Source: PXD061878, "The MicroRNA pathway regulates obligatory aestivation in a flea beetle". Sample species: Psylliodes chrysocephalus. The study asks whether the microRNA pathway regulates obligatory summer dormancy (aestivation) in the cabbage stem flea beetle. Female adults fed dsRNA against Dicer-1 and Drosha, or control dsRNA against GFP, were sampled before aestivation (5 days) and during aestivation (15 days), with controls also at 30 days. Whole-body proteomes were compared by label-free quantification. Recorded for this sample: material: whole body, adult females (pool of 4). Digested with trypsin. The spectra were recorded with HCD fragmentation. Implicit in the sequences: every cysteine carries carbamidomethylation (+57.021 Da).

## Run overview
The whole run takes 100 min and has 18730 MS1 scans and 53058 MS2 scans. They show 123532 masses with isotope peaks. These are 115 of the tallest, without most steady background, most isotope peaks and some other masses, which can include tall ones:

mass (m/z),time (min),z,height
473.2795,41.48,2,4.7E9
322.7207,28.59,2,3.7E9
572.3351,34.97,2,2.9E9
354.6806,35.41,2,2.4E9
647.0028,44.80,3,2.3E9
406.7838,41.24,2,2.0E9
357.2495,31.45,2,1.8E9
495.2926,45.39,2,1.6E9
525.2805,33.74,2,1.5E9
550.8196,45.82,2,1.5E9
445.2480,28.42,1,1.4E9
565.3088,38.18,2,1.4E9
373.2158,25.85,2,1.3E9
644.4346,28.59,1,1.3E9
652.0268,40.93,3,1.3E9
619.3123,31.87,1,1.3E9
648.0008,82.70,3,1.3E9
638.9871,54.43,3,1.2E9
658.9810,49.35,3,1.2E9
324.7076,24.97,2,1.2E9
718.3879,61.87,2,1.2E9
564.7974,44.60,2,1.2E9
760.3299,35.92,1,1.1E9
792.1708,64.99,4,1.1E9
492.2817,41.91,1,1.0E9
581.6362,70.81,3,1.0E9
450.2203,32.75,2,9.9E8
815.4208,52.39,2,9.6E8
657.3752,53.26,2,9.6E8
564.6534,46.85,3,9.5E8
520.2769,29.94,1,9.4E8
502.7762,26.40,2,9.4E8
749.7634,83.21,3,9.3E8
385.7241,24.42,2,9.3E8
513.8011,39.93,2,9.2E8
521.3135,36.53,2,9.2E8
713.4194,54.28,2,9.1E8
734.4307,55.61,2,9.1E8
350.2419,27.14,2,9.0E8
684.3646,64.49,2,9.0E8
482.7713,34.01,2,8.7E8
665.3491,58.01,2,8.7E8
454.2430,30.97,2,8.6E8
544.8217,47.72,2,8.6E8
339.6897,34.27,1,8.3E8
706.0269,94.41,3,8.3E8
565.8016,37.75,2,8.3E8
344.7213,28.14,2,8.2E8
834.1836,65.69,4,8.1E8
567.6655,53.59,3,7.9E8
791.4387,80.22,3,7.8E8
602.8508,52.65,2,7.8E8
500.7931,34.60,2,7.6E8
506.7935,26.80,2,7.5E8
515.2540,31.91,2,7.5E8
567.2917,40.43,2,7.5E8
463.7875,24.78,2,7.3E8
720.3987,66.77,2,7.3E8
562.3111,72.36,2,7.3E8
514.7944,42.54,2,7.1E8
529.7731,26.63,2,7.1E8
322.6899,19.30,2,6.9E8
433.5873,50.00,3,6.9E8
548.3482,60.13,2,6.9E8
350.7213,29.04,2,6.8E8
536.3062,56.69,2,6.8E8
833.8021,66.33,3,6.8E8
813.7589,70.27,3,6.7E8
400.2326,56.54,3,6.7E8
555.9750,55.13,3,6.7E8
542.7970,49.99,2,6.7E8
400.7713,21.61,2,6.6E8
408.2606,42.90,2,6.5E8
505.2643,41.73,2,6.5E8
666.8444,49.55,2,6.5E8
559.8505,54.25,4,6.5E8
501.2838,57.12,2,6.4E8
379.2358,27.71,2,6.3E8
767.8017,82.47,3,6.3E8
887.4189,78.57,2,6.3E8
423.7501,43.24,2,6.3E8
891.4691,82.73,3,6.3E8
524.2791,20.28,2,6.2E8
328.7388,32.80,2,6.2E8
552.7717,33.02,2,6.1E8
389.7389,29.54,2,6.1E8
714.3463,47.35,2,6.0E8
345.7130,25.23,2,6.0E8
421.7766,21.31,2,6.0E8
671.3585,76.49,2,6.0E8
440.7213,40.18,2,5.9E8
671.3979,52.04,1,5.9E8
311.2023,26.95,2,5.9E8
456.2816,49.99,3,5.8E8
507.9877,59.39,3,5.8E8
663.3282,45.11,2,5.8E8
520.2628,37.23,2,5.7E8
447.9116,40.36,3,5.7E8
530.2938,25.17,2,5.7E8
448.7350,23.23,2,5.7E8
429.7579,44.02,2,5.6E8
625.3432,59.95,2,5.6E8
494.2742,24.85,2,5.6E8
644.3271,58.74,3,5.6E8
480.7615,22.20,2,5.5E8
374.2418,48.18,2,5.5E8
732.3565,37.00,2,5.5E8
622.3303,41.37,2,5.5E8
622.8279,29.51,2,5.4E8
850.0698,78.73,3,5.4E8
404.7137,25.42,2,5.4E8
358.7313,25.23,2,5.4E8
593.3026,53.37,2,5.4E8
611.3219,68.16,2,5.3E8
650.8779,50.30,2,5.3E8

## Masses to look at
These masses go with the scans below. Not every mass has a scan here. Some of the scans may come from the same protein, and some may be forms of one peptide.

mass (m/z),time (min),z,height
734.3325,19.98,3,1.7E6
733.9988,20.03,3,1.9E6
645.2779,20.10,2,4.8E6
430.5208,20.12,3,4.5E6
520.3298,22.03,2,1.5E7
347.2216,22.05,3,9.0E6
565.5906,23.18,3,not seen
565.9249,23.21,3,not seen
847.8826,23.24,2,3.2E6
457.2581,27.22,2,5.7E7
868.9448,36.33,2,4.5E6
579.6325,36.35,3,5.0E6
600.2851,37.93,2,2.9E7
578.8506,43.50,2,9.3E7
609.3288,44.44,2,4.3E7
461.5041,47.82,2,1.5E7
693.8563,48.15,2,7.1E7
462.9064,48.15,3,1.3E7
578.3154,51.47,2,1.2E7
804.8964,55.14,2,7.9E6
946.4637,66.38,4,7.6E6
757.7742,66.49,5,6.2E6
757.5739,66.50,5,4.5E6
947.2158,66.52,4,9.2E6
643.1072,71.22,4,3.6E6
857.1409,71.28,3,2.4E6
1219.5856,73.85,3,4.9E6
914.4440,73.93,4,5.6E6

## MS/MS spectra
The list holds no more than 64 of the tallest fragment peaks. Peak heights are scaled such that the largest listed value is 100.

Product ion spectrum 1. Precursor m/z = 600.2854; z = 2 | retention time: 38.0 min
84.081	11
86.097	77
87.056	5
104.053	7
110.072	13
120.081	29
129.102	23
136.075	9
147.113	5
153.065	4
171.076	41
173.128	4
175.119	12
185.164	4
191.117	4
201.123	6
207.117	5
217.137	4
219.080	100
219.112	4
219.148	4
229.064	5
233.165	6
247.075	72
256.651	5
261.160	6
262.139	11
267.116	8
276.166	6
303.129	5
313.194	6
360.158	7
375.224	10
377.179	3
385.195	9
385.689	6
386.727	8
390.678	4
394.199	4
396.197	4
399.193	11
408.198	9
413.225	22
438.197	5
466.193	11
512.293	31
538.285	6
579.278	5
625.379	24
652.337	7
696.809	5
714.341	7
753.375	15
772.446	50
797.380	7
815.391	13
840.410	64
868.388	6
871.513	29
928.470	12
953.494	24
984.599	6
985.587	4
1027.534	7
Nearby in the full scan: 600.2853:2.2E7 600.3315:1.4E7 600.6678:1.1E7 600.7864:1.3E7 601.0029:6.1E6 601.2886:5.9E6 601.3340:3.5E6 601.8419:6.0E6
Plausible peptides:
1. DMISTNYIDK | very strong, 99%
Matched peaks:
a2	219.080
imm(L/I)	86.097
b2	247.075
y7	840.410
y8	953.494
y1-H2O	129.102
y6	753.375
int. STNY	466.193
imm(K-NH3)	84.081
y2	262.139
y3	375.224
imm(Y)	136.075
imm(M)	104.053
b3	360.158
y5	652.337
int. IS	201.123
y4	538.285
int. STN	303.129
imm(N)	87.056
b2-H2O	229.064
y1	147.113
int. IS-CO	173.128

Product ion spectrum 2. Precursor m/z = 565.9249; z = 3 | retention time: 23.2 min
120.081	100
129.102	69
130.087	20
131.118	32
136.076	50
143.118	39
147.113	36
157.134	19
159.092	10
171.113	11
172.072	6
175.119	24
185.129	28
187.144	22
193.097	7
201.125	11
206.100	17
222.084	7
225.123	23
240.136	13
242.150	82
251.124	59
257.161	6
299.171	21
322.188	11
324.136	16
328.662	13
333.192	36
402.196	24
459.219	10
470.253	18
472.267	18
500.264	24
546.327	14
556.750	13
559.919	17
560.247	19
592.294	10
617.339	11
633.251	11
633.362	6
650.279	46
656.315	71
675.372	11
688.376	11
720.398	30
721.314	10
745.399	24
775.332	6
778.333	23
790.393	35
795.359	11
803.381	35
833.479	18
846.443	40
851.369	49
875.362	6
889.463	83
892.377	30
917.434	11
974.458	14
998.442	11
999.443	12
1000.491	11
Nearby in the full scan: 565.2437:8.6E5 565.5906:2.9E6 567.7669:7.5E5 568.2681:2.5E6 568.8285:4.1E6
Plausible peptides:
1. KQDYDAGNFGEHWK at M+1 | very strong, 99%
Matched peaks:
b2-H2O^2	120.081
y5	656.315
y1-H2O	129.102
imm(Y)	136.076
b5	650.279
y2	333.192
y1	147.113
y6	803.381
b8	892.377
y6^2	402.196
b7	778.333
y1-NH3	130.087
y3	470.253
precursor-NH3^3	559.919
y8	974.458
y5^2	328.662
b2-NH3	240.136
y7	917.434
b5-NH3	633.251
imm(W)	159.092
b6	721.314
y7^2	459.219
b8-NH3	875.362
y13-NH3^2	775.332
b2	257.161

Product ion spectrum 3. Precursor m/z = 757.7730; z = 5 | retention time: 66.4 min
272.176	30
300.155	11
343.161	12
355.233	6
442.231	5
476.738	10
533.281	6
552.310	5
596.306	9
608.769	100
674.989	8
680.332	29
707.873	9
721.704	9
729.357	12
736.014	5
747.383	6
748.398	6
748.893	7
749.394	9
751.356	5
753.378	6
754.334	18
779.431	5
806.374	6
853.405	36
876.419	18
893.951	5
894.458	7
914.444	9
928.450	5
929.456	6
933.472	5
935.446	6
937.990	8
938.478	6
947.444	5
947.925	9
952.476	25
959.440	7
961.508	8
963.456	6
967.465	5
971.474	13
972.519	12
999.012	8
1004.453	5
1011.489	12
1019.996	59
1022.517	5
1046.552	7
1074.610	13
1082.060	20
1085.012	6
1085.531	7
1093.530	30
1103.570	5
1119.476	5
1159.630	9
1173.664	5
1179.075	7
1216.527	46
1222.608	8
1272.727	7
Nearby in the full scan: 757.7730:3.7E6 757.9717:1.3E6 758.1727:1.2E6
Plausible peptides:
1. NPVQEDAVVISGMSGIFPNSNNVDEFKDNLYNKK at M+2 | strong, 90%
Matched peaks:
y17^2	1019.996
b8	853.405
y18^2	1093.530
y17^3	680.332
b9	952.476
b7	754.334
y16^2	971.474
int. DNL	343.161
y18^3	729.357
y17-NH3^2	1011.489
y15^2	914.444
y7	894.458
y18-NH3^2	1085.012
b9-NH3	935.446
y4	552.310
y6	779.431

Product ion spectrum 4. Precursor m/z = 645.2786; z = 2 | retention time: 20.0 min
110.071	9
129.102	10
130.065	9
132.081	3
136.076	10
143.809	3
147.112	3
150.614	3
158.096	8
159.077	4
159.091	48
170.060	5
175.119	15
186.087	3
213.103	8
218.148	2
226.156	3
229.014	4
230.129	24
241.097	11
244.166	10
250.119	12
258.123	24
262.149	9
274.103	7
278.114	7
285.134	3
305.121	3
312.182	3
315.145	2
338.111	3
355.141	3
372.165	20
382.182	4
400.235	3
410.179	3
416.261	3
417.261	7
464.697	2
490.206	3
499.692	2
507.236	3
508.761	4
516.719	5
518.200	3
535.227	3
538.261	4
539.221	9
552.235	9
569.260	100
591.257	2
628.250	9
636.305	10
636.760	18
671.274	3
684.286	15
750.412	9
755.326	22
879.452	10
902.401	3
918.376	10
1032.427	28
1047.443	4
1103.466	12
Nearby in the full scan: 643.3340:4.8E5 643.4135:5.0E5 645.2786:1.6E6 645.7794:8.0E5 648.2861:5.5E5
Plausible peptides:
1. WANYADPCHR | very strong, 99%
Matched peaks:
y4	569.260
imm(W)	159.091
y8	1032.427
b2	258.123
a2	230.129
y6	755.326
b3	372.165
precursor-NH3^2	636.760
y5	684.286
y1	175.119
y9	1103.466
int. NY-CO	250.119
imm(Y)	136.076
y9^2	552.235
imm(H)	110.071
int. NY	278.114
y8^2	516.719
b3-NH3	355.141
a4	507.236
int. AN	186.087
b4-NH3	518.200
b4	535.227

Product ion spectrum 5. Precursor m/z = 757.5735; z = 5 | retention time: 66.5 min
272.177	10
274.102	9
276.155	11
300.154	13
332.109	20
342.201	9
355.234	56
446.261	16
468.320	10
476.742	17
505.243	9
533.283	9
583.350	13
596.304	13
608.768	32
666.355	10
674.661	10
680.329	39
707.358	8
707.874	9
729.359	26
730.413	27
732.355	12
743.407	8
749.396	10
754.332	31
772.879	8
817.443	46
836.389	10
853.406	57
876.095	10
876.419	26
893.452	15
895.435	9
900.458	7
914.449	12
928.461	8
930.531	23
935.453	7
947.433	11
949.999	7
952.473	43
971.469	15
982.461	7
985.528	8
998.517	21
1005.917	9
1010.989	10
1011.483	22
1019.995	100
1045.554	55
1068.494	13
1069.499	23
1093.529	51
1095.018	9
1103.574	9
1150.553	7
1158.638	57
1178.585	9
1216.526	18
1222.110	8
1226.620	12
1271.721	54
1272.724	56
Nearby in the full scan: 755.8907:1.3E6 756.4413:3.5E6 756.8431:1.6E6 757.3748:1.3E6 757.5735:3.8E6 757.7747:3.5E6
Plausible peptides:
1. NPVQEDAVVISGMSGIFPNSNNVDEFKDNLYNKK at M+1 | strong, 90%
Matched peaks:
y17^2	1019.995
b8	853.406
y18^2	1093.529
b9	952.473
y17^3	680.329
b7	754.332
y18^3	729.359
y17-NH3^2	1011.483
y16^2	971.469
y15^2	914.449
y17-H2O^2	1010.989
y20^2	1178.585
int. FKDN	505.243
y21^2	1222.110
y11^2	707.358
b9-NH3	935.453

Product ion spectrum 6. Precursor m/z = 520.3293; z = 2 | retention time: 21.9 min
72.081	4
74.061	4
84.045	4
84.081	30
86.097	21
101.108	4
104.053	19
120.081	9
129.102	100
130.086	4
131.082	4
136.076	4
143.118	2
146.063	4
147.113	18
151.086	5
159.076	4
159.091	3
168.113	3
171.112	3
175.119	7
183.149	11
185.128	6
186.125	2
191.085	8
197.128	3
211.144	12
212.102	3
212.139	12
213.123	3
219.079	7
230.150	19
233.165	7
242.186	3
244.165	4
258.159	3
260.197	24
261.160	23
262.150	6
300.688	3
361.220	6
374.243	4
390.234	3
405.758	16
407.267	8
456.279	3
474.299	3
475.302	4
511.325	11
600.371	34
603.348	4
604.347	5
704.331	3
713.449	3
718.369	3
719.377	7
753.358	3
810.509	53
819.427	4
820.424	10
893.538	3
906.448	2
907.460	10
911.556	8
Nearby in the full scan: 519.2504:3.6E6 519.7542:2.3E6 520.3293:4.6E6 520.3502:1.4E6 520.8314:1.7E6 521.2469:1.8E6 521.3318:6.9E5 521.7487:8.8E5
Plausible peptides:
1. KTPLPIGSVK | very strong, 99%
Matched peaks:
y1-H2O	129.102
y8	810.509
y6	600.371
imm(K-NH3)	84.081
imm(L/I)	86.097
b2	230.150
y1	147.113
y8^2	405.758
b2-H2O	212.139
precursor-H2O^2	511.325
y9	911.556
y1-NH3	130.086
a1	101.108
imm(V)	72.081
imm(T)	74.061
y4	390.234
y6^2	300.688
b9	893.538
y7	713.449
y9^2	456.279
b2-NH3	213.123

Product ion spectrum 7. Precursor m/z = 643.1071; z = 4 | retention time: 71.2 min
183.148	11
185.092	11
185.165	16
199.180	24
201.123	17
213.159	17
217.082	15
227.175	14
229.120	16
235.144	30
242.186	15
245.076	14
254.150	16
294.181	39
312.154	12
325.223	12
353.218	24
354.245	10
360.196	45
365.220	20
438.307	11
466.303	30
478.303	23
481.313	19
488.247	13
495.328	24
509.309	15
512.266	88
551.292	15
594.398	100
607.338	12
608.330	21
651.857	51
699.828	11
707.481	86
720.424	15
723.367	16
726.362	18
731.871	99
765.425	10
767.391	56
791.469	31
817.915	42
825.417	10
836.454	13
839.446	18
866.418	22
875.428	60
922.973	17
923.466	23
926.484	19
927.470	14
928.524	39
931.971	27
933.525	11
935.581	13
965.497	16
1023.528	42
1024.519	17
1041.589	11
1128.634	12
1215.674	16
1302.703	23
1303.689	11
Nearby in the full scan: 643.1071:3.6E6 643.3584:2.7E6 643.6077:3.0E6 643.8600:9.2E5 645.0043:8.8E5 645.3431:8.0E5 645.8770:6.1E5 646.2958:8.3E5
Plausible peptides:
1. LKGPVVILDTACSSSLHALELAFK | very strong, 99%
Matched peaks:
b6	594.398
y13^2	731.871
b7	707.481
y16^2	875.428
y14^2	767.391
y12^2	651.857
y15^2	817.915
y2	294.181
y8	928.524
y7	791.469
y17^2	931.971
b5	495.328
int. GPVV	353.218
int. IL-CO	199.180
y12	1302.703
y17-NH3^2	923.466
y4	478.303
y16-H2O^2	866.418
y3	365.220
int. VI	213.159
y17-H2O^2	922.973
int. SL	201.123
int. VI-CO	185.165
y11	1215.674
int. LD	229.120
int. GPV	254.150
y6	720.424
int. DT	217.082
b2	242.186
int. IL	227.175
y13^3	488.247
y5	607.338
y10	1128.634
b7^2	354.245

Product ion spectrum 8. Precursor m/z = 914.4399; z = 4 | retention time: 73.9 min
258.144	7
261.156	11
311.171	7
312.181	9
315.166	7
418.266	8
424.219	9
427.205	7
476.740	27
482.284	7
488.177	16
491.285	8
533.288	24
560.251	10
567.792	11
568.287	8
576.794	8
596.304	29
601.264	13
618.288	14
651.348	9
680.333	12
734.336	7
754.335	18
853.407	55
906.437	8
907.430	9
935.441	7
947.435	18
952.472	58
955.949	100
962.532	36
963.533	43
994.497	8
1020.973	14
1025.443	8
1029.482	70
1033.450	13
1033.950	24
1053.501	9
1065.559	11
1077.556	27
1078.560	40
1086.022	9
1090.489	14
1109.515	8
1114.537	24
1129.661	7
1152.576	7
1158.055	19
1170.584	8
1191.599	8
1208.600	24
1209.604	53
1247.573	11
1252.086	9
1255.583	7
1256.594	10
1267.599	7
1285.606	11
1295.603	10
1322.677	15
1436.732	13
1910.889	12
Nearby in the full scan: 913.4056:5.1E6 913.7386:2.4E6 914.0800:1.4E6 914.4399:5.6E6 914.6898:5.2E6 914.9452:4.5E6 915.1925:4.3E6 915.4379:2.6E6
Plausible peptides:
1. NPVQEDAVVISGMSGIFPNSNNVDEFKDNLYNK | very strong, 98%
Matched peaks:
y16^2	955.949
y17^2	1029.482
b9	952.472
b8	853.407
b12	1209.604
y19^2	1114.537
y20^2	1158.055
b7	754.335
y16-NH3^2	947.435
y17-NH3^2	1020.973
y16	1910.889
b10	1065.559
y2	261.156
y10	1285.606
y23^2	1295.603
y18^2	1086.022
y22^2	1252.086
y3	424.219
y5	651.348
y15^2	907.430
y9-H2O^2	576.794
y9	1170.584
b12-H2O	1191.599
b11	1152.576
int. ISG	258.144
b9-NH3	935.441
y10-H2O	1267.599
b3	311.171

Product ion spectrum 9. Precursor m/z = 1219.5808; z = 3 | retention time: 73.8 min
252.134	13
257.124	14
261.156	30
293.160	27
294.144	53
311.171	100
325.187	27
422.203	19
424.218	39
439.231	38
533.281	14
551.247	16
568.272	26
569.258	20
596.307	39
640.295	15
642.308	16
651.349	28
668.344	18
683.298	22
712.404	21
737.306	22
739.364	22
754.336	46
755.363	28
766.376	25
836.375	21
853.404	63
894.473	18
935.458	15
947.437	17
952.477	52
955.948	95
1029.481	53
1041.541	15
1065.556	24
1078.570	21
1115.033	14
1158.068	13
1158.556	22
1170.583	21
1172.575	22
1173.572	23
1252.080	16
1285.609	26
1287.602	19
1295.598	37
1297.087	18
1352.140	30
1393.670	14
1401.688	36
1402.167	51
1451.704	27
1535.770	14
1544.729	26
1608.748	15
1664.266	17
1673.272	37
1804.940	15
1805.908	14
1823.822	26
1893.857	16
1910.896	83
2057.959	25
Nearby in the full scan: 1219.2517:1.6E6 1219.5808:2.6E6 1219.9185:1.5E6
Plausible peptides:
1. NPVQEDAVVISGMSGIFPNSNNVDEFKDNLYNK at M+2 | very strong, 99%
Matched peaks:
b3	311.171
y16^2	955.948
y16	1910.896
b8	853.404
b3-NH3	294.144
y17^2	1029.481
b9	952.477
b7	754.336
y3	424.218
b4	439.231
y23^2	1295.598
y25^2	1401.688
y24^2	1352.140
y2	261.156
y5	651.349
int. PVQ	325.187
b3-H2O	293.160
y10	1285.609
b5	568.272
y6	766.376
y17	2057.959
b10	1065.556
b6	683.298
b7-NH3	737.306
y9	1170.583
b8-NH3	836.375
int. PVQED	569.258
b4-NH3	422.203
y7	894.473
y30-NH3^2	1664.266
y16-NH3^2	947.437
y16-NH3	1893.857
b5-NH3	551.247
y22^2	1252.080
y29^2	1608.748
b9-NH3	935.458
y8	1041.541
int. PVQEDA	640.295
y20^2	1158.068

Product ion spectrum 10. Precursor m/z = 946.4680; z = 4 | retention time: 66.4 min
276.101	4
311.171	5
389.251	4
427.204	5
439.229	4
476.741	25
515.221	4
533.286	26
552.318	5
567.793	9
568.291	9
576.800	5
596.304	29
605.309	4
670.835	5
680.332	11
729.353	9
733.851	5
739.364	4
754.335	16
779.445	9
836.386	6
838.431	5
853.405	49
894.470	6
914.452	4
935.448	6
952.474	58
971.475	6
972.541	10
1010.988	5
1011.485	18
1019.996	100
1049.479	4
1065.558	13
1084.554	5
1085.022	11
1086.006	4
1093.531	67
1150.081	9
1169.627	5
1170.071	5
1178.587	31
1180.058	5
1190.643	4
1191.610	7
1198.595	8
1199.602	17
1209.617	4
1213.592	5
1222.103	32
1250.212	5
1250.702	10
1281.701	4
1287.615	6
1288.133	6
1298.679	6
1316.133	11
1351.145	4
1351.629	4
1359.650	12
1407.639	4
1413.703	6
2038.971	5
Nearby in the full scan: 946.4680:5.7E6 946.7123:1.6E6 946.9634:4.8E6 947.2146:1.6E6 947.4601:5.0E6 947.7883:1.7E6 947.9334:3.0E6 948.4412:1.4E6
Against scan 8, the neutral mass is about 128.11 Da heavier. The peaks in common include that scan's b3, b7, b8, b9, b10 and b12. Shifted by that mass, divided by the ion's charge: that scan's y3 to 552.318 (y4 here), y5 to 779.445 (y6 here), y9 to 1298.679 (y10 here), y10 to 1413.703 (y11 here), y15^2 to 971.475 (y16^2 here).
Plausible peptides:
1. NPVQEDAVVISGMSGIFPNSNNVDEFKDNLYNKK | strong, 95%
Matched peaks:
y17^2	1019.996
y18^2	1093.531
b9	952.474
b8	853.405
y21^2	1222.103
y20^2	1178.587
y17-NH3^2	1011.485
b7	754.335
b10	1065.558
y24^2	1359.650
y23^2	1316.133
y17^3	680.332
y18-NH3^2	1085.022
y18^3	729.353
y19^2	1150.081
y6	779.445
b12-H2O	1191.610
y16^2	971.475
y11	1413.703
y7	894.470
b9-NH3	935.448
y22^2	1287.615
y10	1298.679
b8-NH3	836.386
y17	2038.971
y9-NH3^2	576.800
y4	552.318
b3	311.171
y9	1169.627
y21-NH3^2	1213.592
y20-NH3^2	1170.071
y17-H2O^2	1010.988
b12	1209.617
y15^2	914.452
y3	389.251
b4	439.229
int. SGM	276.101
y24-NH3^2	1351.145

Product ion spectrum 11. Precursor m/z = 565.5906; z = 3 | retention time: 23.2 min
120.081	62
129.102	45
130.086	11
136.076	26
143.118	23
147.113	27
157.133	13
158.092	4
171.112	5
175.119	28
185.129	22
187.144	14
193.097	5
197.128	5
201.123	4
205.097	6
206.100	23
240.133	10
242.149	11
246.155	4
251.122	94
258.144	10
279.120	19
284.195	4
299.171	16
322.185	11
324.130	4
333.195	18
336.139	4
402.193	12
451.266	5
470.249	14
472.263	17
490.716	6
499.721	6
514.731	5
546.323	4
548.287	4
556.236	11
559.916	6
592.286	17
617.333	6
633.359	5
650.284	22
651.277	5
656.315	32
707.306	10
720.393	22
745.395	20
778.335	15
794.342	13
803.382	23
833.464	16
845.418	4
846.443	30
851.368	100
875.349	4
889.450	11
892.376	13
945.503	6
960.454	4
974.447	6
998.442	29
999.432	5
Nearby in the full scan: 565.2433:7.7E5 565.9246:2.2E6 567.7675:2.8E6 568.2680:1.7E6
Plausible peptides:
1. KQDYDAGNFGEHWK | very strong, 99%
Matched peaks:
b2-H2O^2	120.081
y1-H2O	129.102
y5	656.315
y1	147.113
imm(Y)	136.076
y6	803.382
b5	650.284
y2	333.195
b7	778.335
y3	470.249
b8	892.376
y6^2	402.193
y1-NH3	130.086
b2-NH3	240.133
precursor-NH3^3	559.916
y8	974.447
y9-NH3^2	514.731
b8-NH3	875.349
int. GEH	324.130
Likely also present: MFGSDSCVAR, charge 2, m/z 565.24; its peaks: y1 175.119, y2 246.155, b3 336.139, y5 592.286, y7 794.342, y8 851.368

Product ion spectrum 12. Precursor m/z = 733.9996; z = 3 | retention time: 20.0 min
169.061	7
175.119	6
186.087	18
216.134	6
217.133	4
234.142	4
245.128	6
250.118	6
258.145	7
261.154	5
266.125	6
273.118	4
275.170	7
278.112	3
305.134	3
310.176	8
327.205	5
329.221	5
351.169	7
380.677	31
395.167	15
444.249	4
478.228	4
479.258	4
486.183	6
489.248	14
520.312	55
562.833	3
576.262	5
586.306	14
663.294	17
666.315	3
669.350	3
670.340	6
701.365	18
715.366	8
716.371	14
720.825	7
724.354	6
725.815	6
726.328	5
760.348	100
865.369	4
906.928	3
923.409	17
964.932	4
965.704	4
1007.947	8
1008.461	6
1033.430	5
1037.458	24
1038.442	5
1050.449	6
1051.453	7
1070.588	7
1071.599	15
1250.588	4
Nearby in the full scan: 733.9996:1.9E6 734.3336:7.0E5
Plausible peptides:
1. ANSDGYKEQGINYPSGEDQK | very strong, 99%
Matched peaks:
y7	760.348
y7^2	380.677
y9	1037.458
b2	186.087
y8	923.409
y6	663.294
y18^2	1007.947
b13^2	720.825
b2-NH3	169.061
b10 iso1	1051.453
y2-NH3	258.145
y2	275.170
int. PSGED	486.183
a3	245.128
b10	1050.449
int. NY-CO	250.118
b10-NH3	1033.430
y5	576.262
b3	273.118
b8	865.369
int. GYKE	478.228
int. NY	278.112
y16^2	906.928

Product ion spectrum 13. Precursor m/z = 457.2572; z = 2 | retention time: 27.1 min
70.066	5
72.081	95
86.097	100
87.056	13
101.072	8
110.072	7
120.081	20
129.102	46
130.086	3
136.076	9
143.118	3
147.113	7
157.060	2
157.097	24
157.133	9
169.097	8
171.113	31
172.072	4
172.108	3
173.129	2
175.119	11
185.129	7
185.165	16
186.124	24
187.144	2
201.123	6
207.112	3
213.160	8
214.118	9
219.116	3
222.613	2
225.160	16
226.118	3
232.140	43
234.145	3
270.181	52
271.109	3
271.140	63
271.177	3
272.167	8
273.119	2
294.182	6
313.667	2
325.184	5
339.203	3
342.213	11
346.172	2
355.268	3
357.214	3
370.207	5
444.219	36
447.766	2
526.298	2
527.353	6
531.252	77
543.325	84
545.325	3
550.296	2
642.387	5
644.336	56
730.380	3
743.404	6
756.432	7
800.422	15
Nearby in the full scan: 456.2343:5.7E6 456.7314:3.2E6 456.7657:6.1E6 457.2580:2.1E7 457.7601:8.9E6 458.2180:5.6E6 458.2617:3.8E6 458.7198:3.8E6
Plausible peptides:
1. LGVLSPDGR | very strong, 99%
Matched peaks:
imm(L/I)	86.097
imm(V)	72.081
y5	531.252
y6	644.336
b3	270.181
int. GV-CO	129.102
y2	232.140
y4	444.219
b2	171.113
int. GV	157.097
int. VL-CO	185.165
y8	800.422
y1	175.119
int. VL	213.160
int. LS	201.123
y7	743.404
imm(P)	70.066
a2	143.118
int. GVLS	357.214
y4^2	222.613
y6-H2O^2	313.667
int. LS-CO	173.129

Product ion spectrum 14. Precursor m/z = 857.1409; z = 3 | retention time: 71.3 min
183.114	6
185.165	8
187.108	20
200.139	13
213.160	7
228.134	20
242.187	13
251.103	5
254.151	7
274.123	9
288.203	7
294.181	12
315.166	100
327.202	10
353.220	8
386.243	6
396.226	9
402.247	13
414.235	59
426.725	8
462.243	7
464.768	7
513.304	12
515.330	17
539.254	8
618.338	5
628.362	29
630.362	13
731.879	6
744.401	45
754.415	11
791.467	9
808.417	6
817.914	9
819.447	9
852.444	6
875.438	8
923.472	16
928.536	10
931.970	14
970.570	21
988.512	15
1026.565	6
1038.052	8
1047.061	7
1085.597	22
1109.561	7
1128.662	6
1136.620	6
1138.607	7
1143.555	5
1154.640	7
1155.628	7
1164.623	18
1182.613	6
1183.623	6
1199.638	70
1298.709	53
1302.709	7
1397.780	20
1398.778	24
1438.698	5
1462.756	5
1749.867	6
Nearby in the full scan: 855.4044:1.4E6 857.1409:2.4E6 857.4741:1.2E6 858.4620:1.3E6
The same neutral mass as scan 7, at another charge and at about the same time. Recurring here: that scan's y2, y7, y8, y12, y13^2, y15^2, y16^2 and y17^2.
Plausible peptides:
1. LKGPVVILDTACSSSLHALELAFK | very strong, 99%
Matched peaks:
y22^2	1164.623
y17-NH3^2	923.472
y18^2	988.512
y17^2	931.970
b2	242.187
y2	294.181
y8	928.536
y7	791.467
y15^2	817.914
y23^3	819.447
y19^2	1038.052
y16^2	875.438
int. GPVV	353.220
int. GPV	254.151
y12	1302.709
b22^2	1138.607
y8^2	464.768
y22-H2O^2	1155.628
y3^2	183.114
y16	1749.867
y13^2	731.879
y10	1128.662
y13	1462.756
Likely also present: SVQVVNDLINDINLR, charge 2, m/z 856.47; its peaks: b2 187.108, y2 288.203, b3 315.166, y3 402.247, b4 414.235, b5 513.304, y4 515.330, y5 630.362, y6 744.401, y8 970.570, y9 1085.597, y10 1199.638, y11 1298.709, y12 1397.780

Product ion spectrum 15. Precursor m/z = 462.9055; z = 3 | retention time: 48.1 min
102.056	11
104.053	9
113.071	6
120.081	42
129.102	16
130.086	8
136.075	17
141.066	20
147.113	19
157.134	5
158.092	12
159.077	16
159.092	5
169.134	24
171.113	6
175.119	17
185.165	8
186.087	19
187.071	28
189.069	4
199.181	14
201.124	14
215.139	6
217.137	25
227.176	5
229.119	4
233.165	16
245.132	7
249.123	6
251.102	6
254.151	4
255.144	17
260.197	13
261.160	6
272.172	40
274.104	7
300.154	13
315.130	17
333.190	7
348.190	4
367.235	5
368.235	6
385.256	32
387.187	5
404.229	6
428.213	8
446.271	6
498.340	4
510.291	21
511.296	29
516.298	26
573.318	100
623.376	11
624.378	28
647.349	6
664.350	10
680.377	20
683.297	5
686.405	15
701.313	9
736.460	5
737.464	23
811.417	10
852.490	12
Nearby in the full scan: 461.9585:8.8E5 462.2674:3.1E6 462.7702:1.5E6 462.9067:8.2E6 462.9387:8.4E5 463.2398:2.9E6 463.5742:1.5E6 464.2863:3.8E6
Plausible peptides:
1. NAELSGELGMIPR | very strong, 99%
Matched peaks:
y5	573.318
y2	272.172
y3	385.256
y4	516.298
b2	186.087
b3	315.130
y1	175.119
y2-NH3	255.144
y6	686.405
a2	158.092
imm(E)	102.056
imm(M)	104.053
b7	701.313
b4	428.213
int. SGE	274.104
int. ELSG	387.187
b7-H2O	683.297
Likely also present: ADLISYLK, charge 2, m/z 461.77; its peaks: y1 147.113, b2 187.071, y2 260.197, b3 300.154, y4 510.291, y5 623.376, y6 736.460

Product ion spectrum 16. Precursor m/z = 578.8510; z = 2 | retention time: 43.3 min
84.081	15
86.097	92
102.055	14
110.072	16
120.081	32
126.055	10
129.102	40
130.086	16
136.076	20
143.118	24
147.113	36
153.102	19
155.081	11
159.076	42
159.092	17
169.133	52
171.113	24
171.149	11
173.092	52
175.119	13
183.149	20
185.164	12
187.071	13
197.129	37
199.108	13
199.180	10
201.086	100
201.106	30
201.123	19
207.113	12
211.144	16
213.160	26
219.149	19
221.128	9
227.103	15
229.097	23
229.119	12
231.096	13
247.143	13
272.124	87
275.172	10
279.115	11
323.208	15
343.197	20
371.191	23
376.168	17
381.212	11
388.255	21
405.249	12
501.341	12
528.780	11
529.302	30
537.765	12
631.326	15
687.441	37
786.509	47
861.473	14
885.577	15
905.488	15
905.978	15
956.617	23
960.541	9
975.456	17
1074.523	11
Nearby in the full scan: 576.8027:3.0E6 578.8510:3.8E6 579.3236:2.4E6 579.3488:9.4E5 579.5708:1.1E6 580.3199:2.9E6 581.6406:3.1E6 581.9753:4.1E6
Plausible peptides:
1. AEAVVSVILQK | very strong, 99%
Matched peaks:
b2	201.086
imm(L/I)	86.097
b3	272.124
a2	173.092
y7	786.509
y1-H2O	129.102
y6	687.441
y1	147.113
b4	371.191
y9	956.617
y3	388.255
a4	343.197
y1-NH3	130.086
y8	885.577
imm(K-NH3)	84.081
imm(E)	102.055
y4	501.341
y2	275.172

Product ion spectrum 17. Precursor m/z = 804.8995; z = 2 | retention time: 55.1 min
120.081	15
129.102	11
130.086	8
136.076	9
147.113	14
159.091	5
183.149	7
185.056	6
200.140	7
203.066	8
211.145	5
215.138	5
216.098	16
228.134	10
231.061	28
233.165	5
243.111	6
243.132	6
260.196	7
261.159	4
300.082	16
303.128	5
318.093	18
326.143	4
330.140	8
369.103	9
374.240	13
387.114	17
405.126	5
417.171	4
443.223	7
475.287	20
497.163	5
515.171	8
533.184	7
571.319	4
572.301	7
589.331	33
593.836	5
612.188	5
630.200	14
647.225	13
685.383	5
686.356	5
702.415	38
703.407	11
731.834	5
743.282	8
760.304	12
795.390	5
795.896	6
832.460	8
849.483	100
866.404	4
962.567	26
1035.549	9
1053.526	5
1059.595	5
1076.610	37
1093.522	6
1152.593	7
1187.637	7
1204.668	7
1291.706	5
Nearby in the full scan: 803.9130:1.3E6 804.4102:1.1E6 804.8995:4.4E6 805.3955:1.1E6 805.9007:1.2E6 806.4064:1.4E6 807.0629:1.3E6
Plausible peptides:
1. DDSSQNIFLNTNLK | very strong, 99%
Matched peaks:
y7	849.483
y6	702.415
y9	1076.610
y5	589.331
b2	231.061
y8	962.567
y4	475.287
b3	318.093
b4-H2O	387.114
b3-H2O	300.082
int. SQ	216.098
imm(F)	120.081
b6-NH3	630.200
y1	147.113
y3	374.240
b6	647.225
b7	760.304
y1-H2O	129.102
int. NI	228.134
y7-NH3	832.460
a2	203.066
y1-NH3	130.086
int. SQN	330.140
b5-H2O	515.171
b7-NH3	743.282
y5-NH3	572.301
int. NI-CO	200.140
y2	260.196
y10	1204.668
y10-NH3	1187.637
int. SQNI	443.223
b5	533.184
int. QN	243.111
precursor-H2O^2	795.896
b4	405.126
int. IF-CO	233.165
y11	1291.706
y10-H2O^2	593.836
y6-NH3	685.383
int. SSQ	303.128
y5-H2O	571.319
int. SSQN	417.171
int. IF	261.159

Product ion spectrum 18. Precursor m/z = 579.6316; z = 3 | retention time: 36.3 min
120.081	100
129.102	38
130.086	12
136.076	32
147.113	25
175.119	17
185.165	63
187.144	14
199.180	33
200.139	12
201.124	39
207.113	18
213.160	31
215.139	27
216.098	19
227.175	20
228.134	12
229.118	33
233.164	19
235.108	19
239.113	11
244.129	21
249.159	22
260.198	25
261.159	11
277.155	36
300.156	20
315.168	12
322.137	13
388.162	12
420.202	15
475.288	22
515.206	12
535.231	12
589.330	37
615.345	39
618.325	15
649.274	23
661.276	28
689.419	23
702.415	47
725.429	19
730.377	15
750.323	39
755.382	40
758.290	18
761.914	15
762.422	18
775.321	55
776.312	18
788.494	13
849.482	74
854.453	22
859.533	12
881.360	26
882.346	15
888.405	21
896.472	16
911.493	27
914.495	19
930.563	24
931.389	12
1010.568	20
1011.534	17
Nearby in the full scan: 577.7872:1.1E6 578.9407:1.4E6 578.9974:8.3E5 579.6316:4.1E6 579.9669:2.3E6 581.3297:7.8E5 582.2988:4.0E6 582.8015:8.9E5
Relative to scan 17, the neutral mass is about 128.09 Da heavier. Recurring here: scan 17's y1, y2, y4, y5, y6 and y7. Shifted by that mass: scan 17's b5 to 661.276 (b6 here), b6 to 775.321 (b7 here), b7 to 888.405 (b8 here).
Plausible peptides:
1. KDDSSQNIFLNTNLK | very strong, 99%
Matched peaks:
imm(F)	120.081
y7	849.482
b7	775.321
y6	702.415
y1-H2O	129.102
y5	589.330
b6	661.276
y1	147.113
y2	260.198
y4	475.288
b8	888.405
b2	244.129
b7-NH3	758.290
b6-H2O^2	322.137
b5-H2O	515.206
y1-NH3	130.086
b7^2	388.162

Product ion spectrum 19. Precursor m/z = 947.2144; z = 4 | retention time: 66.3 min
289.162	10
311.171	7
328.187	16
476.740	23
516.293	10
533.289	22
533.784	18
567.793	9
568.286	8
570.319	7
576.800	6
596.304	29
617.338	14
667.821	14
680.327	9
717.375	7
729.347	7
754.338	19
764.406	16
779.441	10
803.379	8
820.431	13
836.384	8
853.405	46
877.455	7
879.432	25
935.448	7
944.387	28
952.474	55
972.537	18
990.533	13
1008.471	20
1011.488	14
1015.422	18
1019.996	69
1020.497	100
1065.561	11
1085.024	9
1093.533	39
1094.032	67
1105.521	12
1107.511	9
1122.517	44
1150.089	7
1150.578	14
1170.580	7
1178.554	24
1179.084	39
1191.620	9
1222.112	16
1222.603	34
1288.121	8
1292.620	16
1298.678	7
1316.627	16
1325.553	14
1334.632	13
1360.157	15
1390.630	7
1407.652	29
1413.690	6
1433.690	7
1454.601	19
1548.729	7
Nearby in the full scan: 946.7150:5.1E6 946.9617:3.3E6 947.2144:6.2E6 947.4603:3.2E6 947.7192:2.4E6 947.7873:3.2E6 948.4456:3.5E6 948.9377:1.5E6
Plausible peptides:
1. NPVQEDAVVISGMSGIFPNSN[Deamidated]NVDEFKDNLYNKK at M+2 | very weak, 30%
2. NPVQEDAVVISGMSGIFPNSNN[Deamidated]VDEFKDNLYNKK at M+2 | very weak, 25%
3. NPVQEDAVVISGMSGIFPN[Deamidated]SNNVDEFKDNLYNKK at M+2 | very weak, 25%
4. NPVQEDAVVISGMSGIFPNSNNVDEFKDNLYNKK at M+3 | very weak, 5%
Matched peaks, taking the likeliest candidate:
y17^2	1020.497
y18^2	1094.032
b9	952.474
b8	853.405
y20^2	1179.084
y21^2	1222.603
y25-H2O^2	1407.652
b7	754.338
y23^2	1316.627
y24^2	1360.157
y17-H2O^2	1011.488
y19^2	1150.578
b10	1065.561
y6	779.441
b12-H2O	1191.620
y18-H2O^2	1085.024
y22^2	1288.121
b8-NH3	836.384
y20-NH3^2	1170.580
y10	1298.678
y7-NH3	877.455
b3	311.171
b9-NH3	935.448
y9-NH3^2	576.800
y11	1413.690

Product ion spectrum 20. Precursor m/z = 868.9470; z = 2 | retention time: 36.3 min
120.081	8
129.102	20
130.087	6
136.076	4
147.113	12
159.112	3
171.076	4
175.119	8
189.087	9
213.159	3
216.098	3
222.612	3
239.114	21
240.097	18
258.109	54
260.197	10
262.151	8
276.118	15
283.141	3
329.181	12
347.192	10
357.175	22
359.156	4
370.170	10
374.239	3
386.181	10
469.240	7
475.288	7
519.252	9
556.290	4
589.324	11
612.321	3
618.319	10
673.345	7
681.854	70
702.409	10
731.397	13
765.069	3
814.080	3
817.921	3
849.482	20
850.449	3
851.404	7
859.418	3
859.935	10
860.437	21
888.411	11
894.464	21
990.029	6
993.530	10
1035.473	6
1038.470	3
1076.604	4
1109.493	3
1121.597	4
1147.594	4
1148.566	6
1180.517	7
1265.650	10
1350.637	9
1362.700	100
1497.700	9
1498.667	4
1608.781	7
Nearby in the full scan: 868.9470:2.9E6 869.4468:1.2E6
Same neutral mass as scan 18, in a different charge state and at about the same time. Shared peaks include scan 18's b8, y1, y2, y4, y5, y6 and y7.
Plausible peptides:
1. KDDSSQNIFLNTNLK | very strong, 99%
Matched peaks:
precursor-NH3^2	860.437
y7	849.482
y1-H2O	129.102
int. LNT	329.181
y1	147.113
y5	589.324
b8	888.411
y2	260.197
precursor-H2O^2	859.935
y6	702.409
imm(F)	120.081
y4	475.288
y14	1608.781
b9	1035.473
b10	1148.566
y1-NH3	130.087
b3	359.156
y9	1076.604
y3	374.239

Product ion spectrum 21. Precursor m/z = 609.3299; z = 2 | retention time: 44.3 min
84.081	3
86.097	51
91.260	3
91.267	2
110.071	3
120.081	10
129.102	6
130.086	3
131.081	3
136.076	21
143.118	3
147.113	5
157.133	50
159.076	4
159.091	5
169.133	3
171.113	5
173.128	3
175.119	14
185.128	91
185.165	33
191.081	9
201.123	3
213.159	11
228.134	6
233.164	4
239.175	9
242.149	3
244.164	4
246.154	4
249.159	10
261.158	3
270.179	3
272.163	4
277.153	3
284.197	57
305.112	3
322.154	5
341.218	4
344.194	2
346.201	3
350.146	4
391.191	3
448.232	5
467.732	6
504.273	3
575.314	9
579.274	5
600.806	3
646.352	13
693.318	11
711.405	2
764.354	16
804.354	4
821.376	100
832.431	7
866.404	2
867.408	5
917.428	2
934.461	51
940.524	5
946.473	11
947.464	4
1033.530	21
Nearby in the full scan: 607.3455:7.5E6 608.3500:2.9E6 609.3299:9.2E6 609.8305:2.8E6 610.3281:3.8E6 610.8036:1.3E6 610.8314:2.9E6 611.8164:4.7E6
Plausible peptides:
1. AIVIGANMCLR | very strong, 99%
Matched peaks:
y7	821.376
b2	185.128
b3	284.197
y8	934.461
imm(L/I)	86.097
a2	157.133
int. IV-CO	185.165
y9	1033.530
y6	764.354
y1	175.119
y5	693.318
int. IV	213.159
y8^2	467.732
int. IG	171.113
y3	448.232
y4	579.274
y7-NH3	804.354
int. VIGA	341.218
int. IGA	242.149
int. VIG	270.179
int. IG-CO	143.118
y8-NH3	917.428

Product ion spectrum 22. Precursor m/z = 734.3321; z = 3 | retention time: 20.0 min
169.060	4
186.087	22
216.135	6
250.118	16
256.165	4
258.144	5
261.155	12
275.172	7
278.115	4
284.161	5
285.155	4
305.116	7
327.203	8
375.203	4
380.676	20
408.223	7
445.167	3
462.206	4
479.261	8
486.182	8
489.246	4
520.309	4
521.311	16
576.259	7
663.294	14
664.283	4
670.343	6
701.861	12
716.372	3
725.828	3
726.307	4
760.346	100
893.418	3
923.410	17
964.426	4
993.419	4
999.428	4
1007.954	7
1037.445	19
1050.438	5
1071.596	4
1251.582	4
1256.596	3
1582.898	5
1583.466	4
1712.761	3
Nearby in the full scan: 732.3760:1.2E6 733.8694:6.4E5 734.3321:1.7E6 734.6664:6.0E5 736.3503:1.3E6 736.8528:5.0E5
Plausible peptides:
1. ANSDGYKEQGINYPSGEDQK at M+1 | very strong, 99%
Matched peaks:
y7	760.346
b2	186.087
y7^2	380.676
y9	1037.445
y8	923.410
int. NY-CO	250.118
y6	663.294
int. PSGED	486.182
y2	275.172
y5	576.259
y18^2	1007.954
y2-NH3	258.144
b10	1050.438
b2-NH3	169.060
int. NY	278.115
y18-NH3^2	999.428
y8^2	462.206
y17^2	964.426
b9	993.419
int. GIN	285.155
b5	445.167

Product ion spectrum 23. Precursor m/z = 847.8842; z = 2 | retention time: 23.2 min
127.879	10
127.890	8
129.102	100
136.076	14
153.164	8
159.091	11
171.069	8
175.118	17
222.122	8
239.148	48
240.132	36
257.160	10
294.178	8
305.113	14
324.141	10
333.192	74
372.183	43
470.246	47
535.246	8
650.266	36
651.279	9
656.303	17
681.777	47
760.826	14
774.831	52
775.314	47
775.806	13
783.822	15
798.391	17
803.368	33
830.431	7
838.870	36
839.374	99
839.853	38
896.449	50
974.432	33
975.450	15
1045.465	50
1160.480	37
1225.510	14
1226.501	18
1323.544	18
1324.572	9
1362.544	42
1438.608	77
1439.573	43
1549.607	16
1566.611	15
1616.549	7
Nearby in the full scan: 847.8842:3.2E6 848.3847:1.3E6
The same neutral mass as scan 11, at another charge and at about the same time. Recurring here: scan 11's y2, y3, y5, y6 and y8.
Plausible peptides:
1. KQDYDAGNFGEHWK | very strong, 99%
Matched peaks:
precursor-NH3^2	839.374
y12	1438.608
y2	333.192
b13^2	774.831
y9	1045.465
b2-H2O	239.148
b12^2	681.777
y13-NH3^2	775.314
y3	470.246
b3	372.183
b12	1362.544
y10	1160.480
b5	650.266
b2-NH3	240.132
precursor-H2O^2	838.870
y8	974.432
y6	803.368
y11	1323.544
y5	656.303
y13-NH3	1549.607
y13	1566.611
y13^2	783.822
b11	1225.510
imm(Y)	136.076
imm(W)	159.091
b2	257.160
int. HW	324.141
b4	535.246

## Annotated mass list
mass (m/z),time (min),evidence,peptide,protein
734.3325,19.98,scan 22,ANSDGYKEQGINYPSGEDQK at M+1,Uncharacterized protein (A0A9P0CR35)
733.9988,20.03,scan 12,ANSDGYKEQGINYPSGEDQK,Uncharacterized protein (A0A9P0CR35)
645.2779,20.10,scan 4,WANYADPCHR,Uncharacterized protein (A0A9P0CR35)
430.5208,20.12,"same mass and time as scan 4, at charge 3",WANYADPCHR,Uncharacterized protein (A0A9P0CR35)
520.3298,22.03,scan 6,KTPLPIGSVK,Uncharacterized protein (A0A9P0CR35)
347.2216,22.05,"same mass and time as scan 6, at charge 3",KTPLPIGSVK,Uncharacterized protein (A0A9P0CR35)
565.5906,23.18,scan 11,KQDYDAGNFGEHWK,Uncharacterized protein (A0A9P0CR35)
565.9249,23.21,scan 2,KQDYDAGNFGEHWK at M+1,Uncharacterized protein (A0A9P0CR35)
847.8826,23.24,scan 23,KQDYDAGNFGEHWK,Uncharacterized protein (A0A9P0CR35)
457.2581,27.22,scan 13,LGVLSPDGR,Uncharacterized protein (A0A9P0CR35)
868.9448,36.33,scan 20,KDDSSQNIFLNTNLK,Uncharacterized protein (A0A9P0CR35)
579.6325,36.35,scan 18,KDDSSQNIFLNTNLK,Uncharacterized protein (A0A9P0CR35)
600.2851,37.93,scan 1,DMISTNYIDK,Uncharacterized protein (A0A9P0CR35)
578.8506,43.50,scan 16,AEAVVSVILQK,Uncharacterized protein (A0A9P0CR35)
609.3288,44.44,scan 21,AIVIGANMCLR,Uncharacterized protein (A0A9P0CR35)
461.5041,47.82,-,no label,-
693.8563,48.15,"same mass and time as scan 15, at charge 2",NAELSGELGMIPR,Uncharacterized protein (A0A9P0CR35)
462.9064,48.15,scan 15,NAELSGELGMIPR,Uncharacterized protein (A0A9P0CR35)
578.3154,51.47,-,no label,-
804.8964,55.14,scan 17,DDSSQNIFLNTNLK,Uncharacterized protein (A0A9P0CR35)
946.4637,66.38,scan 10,NPVQEDAVVISGMSGIFPNSNNVDEFKDNLYNKK,Uncharacterized protein (A0A9P0CR35)
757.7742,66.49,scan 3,NPVQEDAVVISGMSGIFPNSNNVDEFKDNLYNKK at M+2,Uncharacterized protein (A0A9P0CR35)
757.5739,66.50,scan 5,NPVQEDAVVISGMSGIFPNSNNVDEFKDNLYNKK at M+1,Uncharacterized protein (A0A9P0CR35)
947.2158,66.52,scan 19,NPVQEDAVVISGMSGIFPNSN[Deamidated]NVDEFKDNLYNKK at M+2 (uncertain),Uncharacterized protein (A0A9P0CR35)
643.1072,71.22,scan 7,LKGPVVILDTACSSSLHALELAFK,Uncharacterized protein (A0A9P0CR35)
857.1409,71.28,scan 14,LKGPVVILDTACSSSLHALELAFK,Uncharacterized protein (A0A9P0CR35)
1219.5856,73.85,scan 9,NPVQEDAVVISGMSGIFPNSNNVDEFKDNLYNK at M+2,Uncharacterized protein (A0A9P0CR35)
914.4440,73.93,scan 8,NPVQEDAVVISGMSGIFPNSNNVDEFKDNLYNK,Uncharacterized protein (A0A9P0CR35)

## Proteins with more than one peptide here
- Scans 1, 2, 3, 4, 5, 6, 7, 8, 9, 10, 11, 12, 13, 14, 15, 16, 17, 18, 19, 20, 21, 22 and 23: 14 peptides of Uncharacterized protein (PSYICH_LOCUS4384, A0A9P0CR35). These scans cover residues 6-64, 67-103, 171-194, 204-214, 224-232, 246-256, 272-291 and 338-347 of its 2276 residues.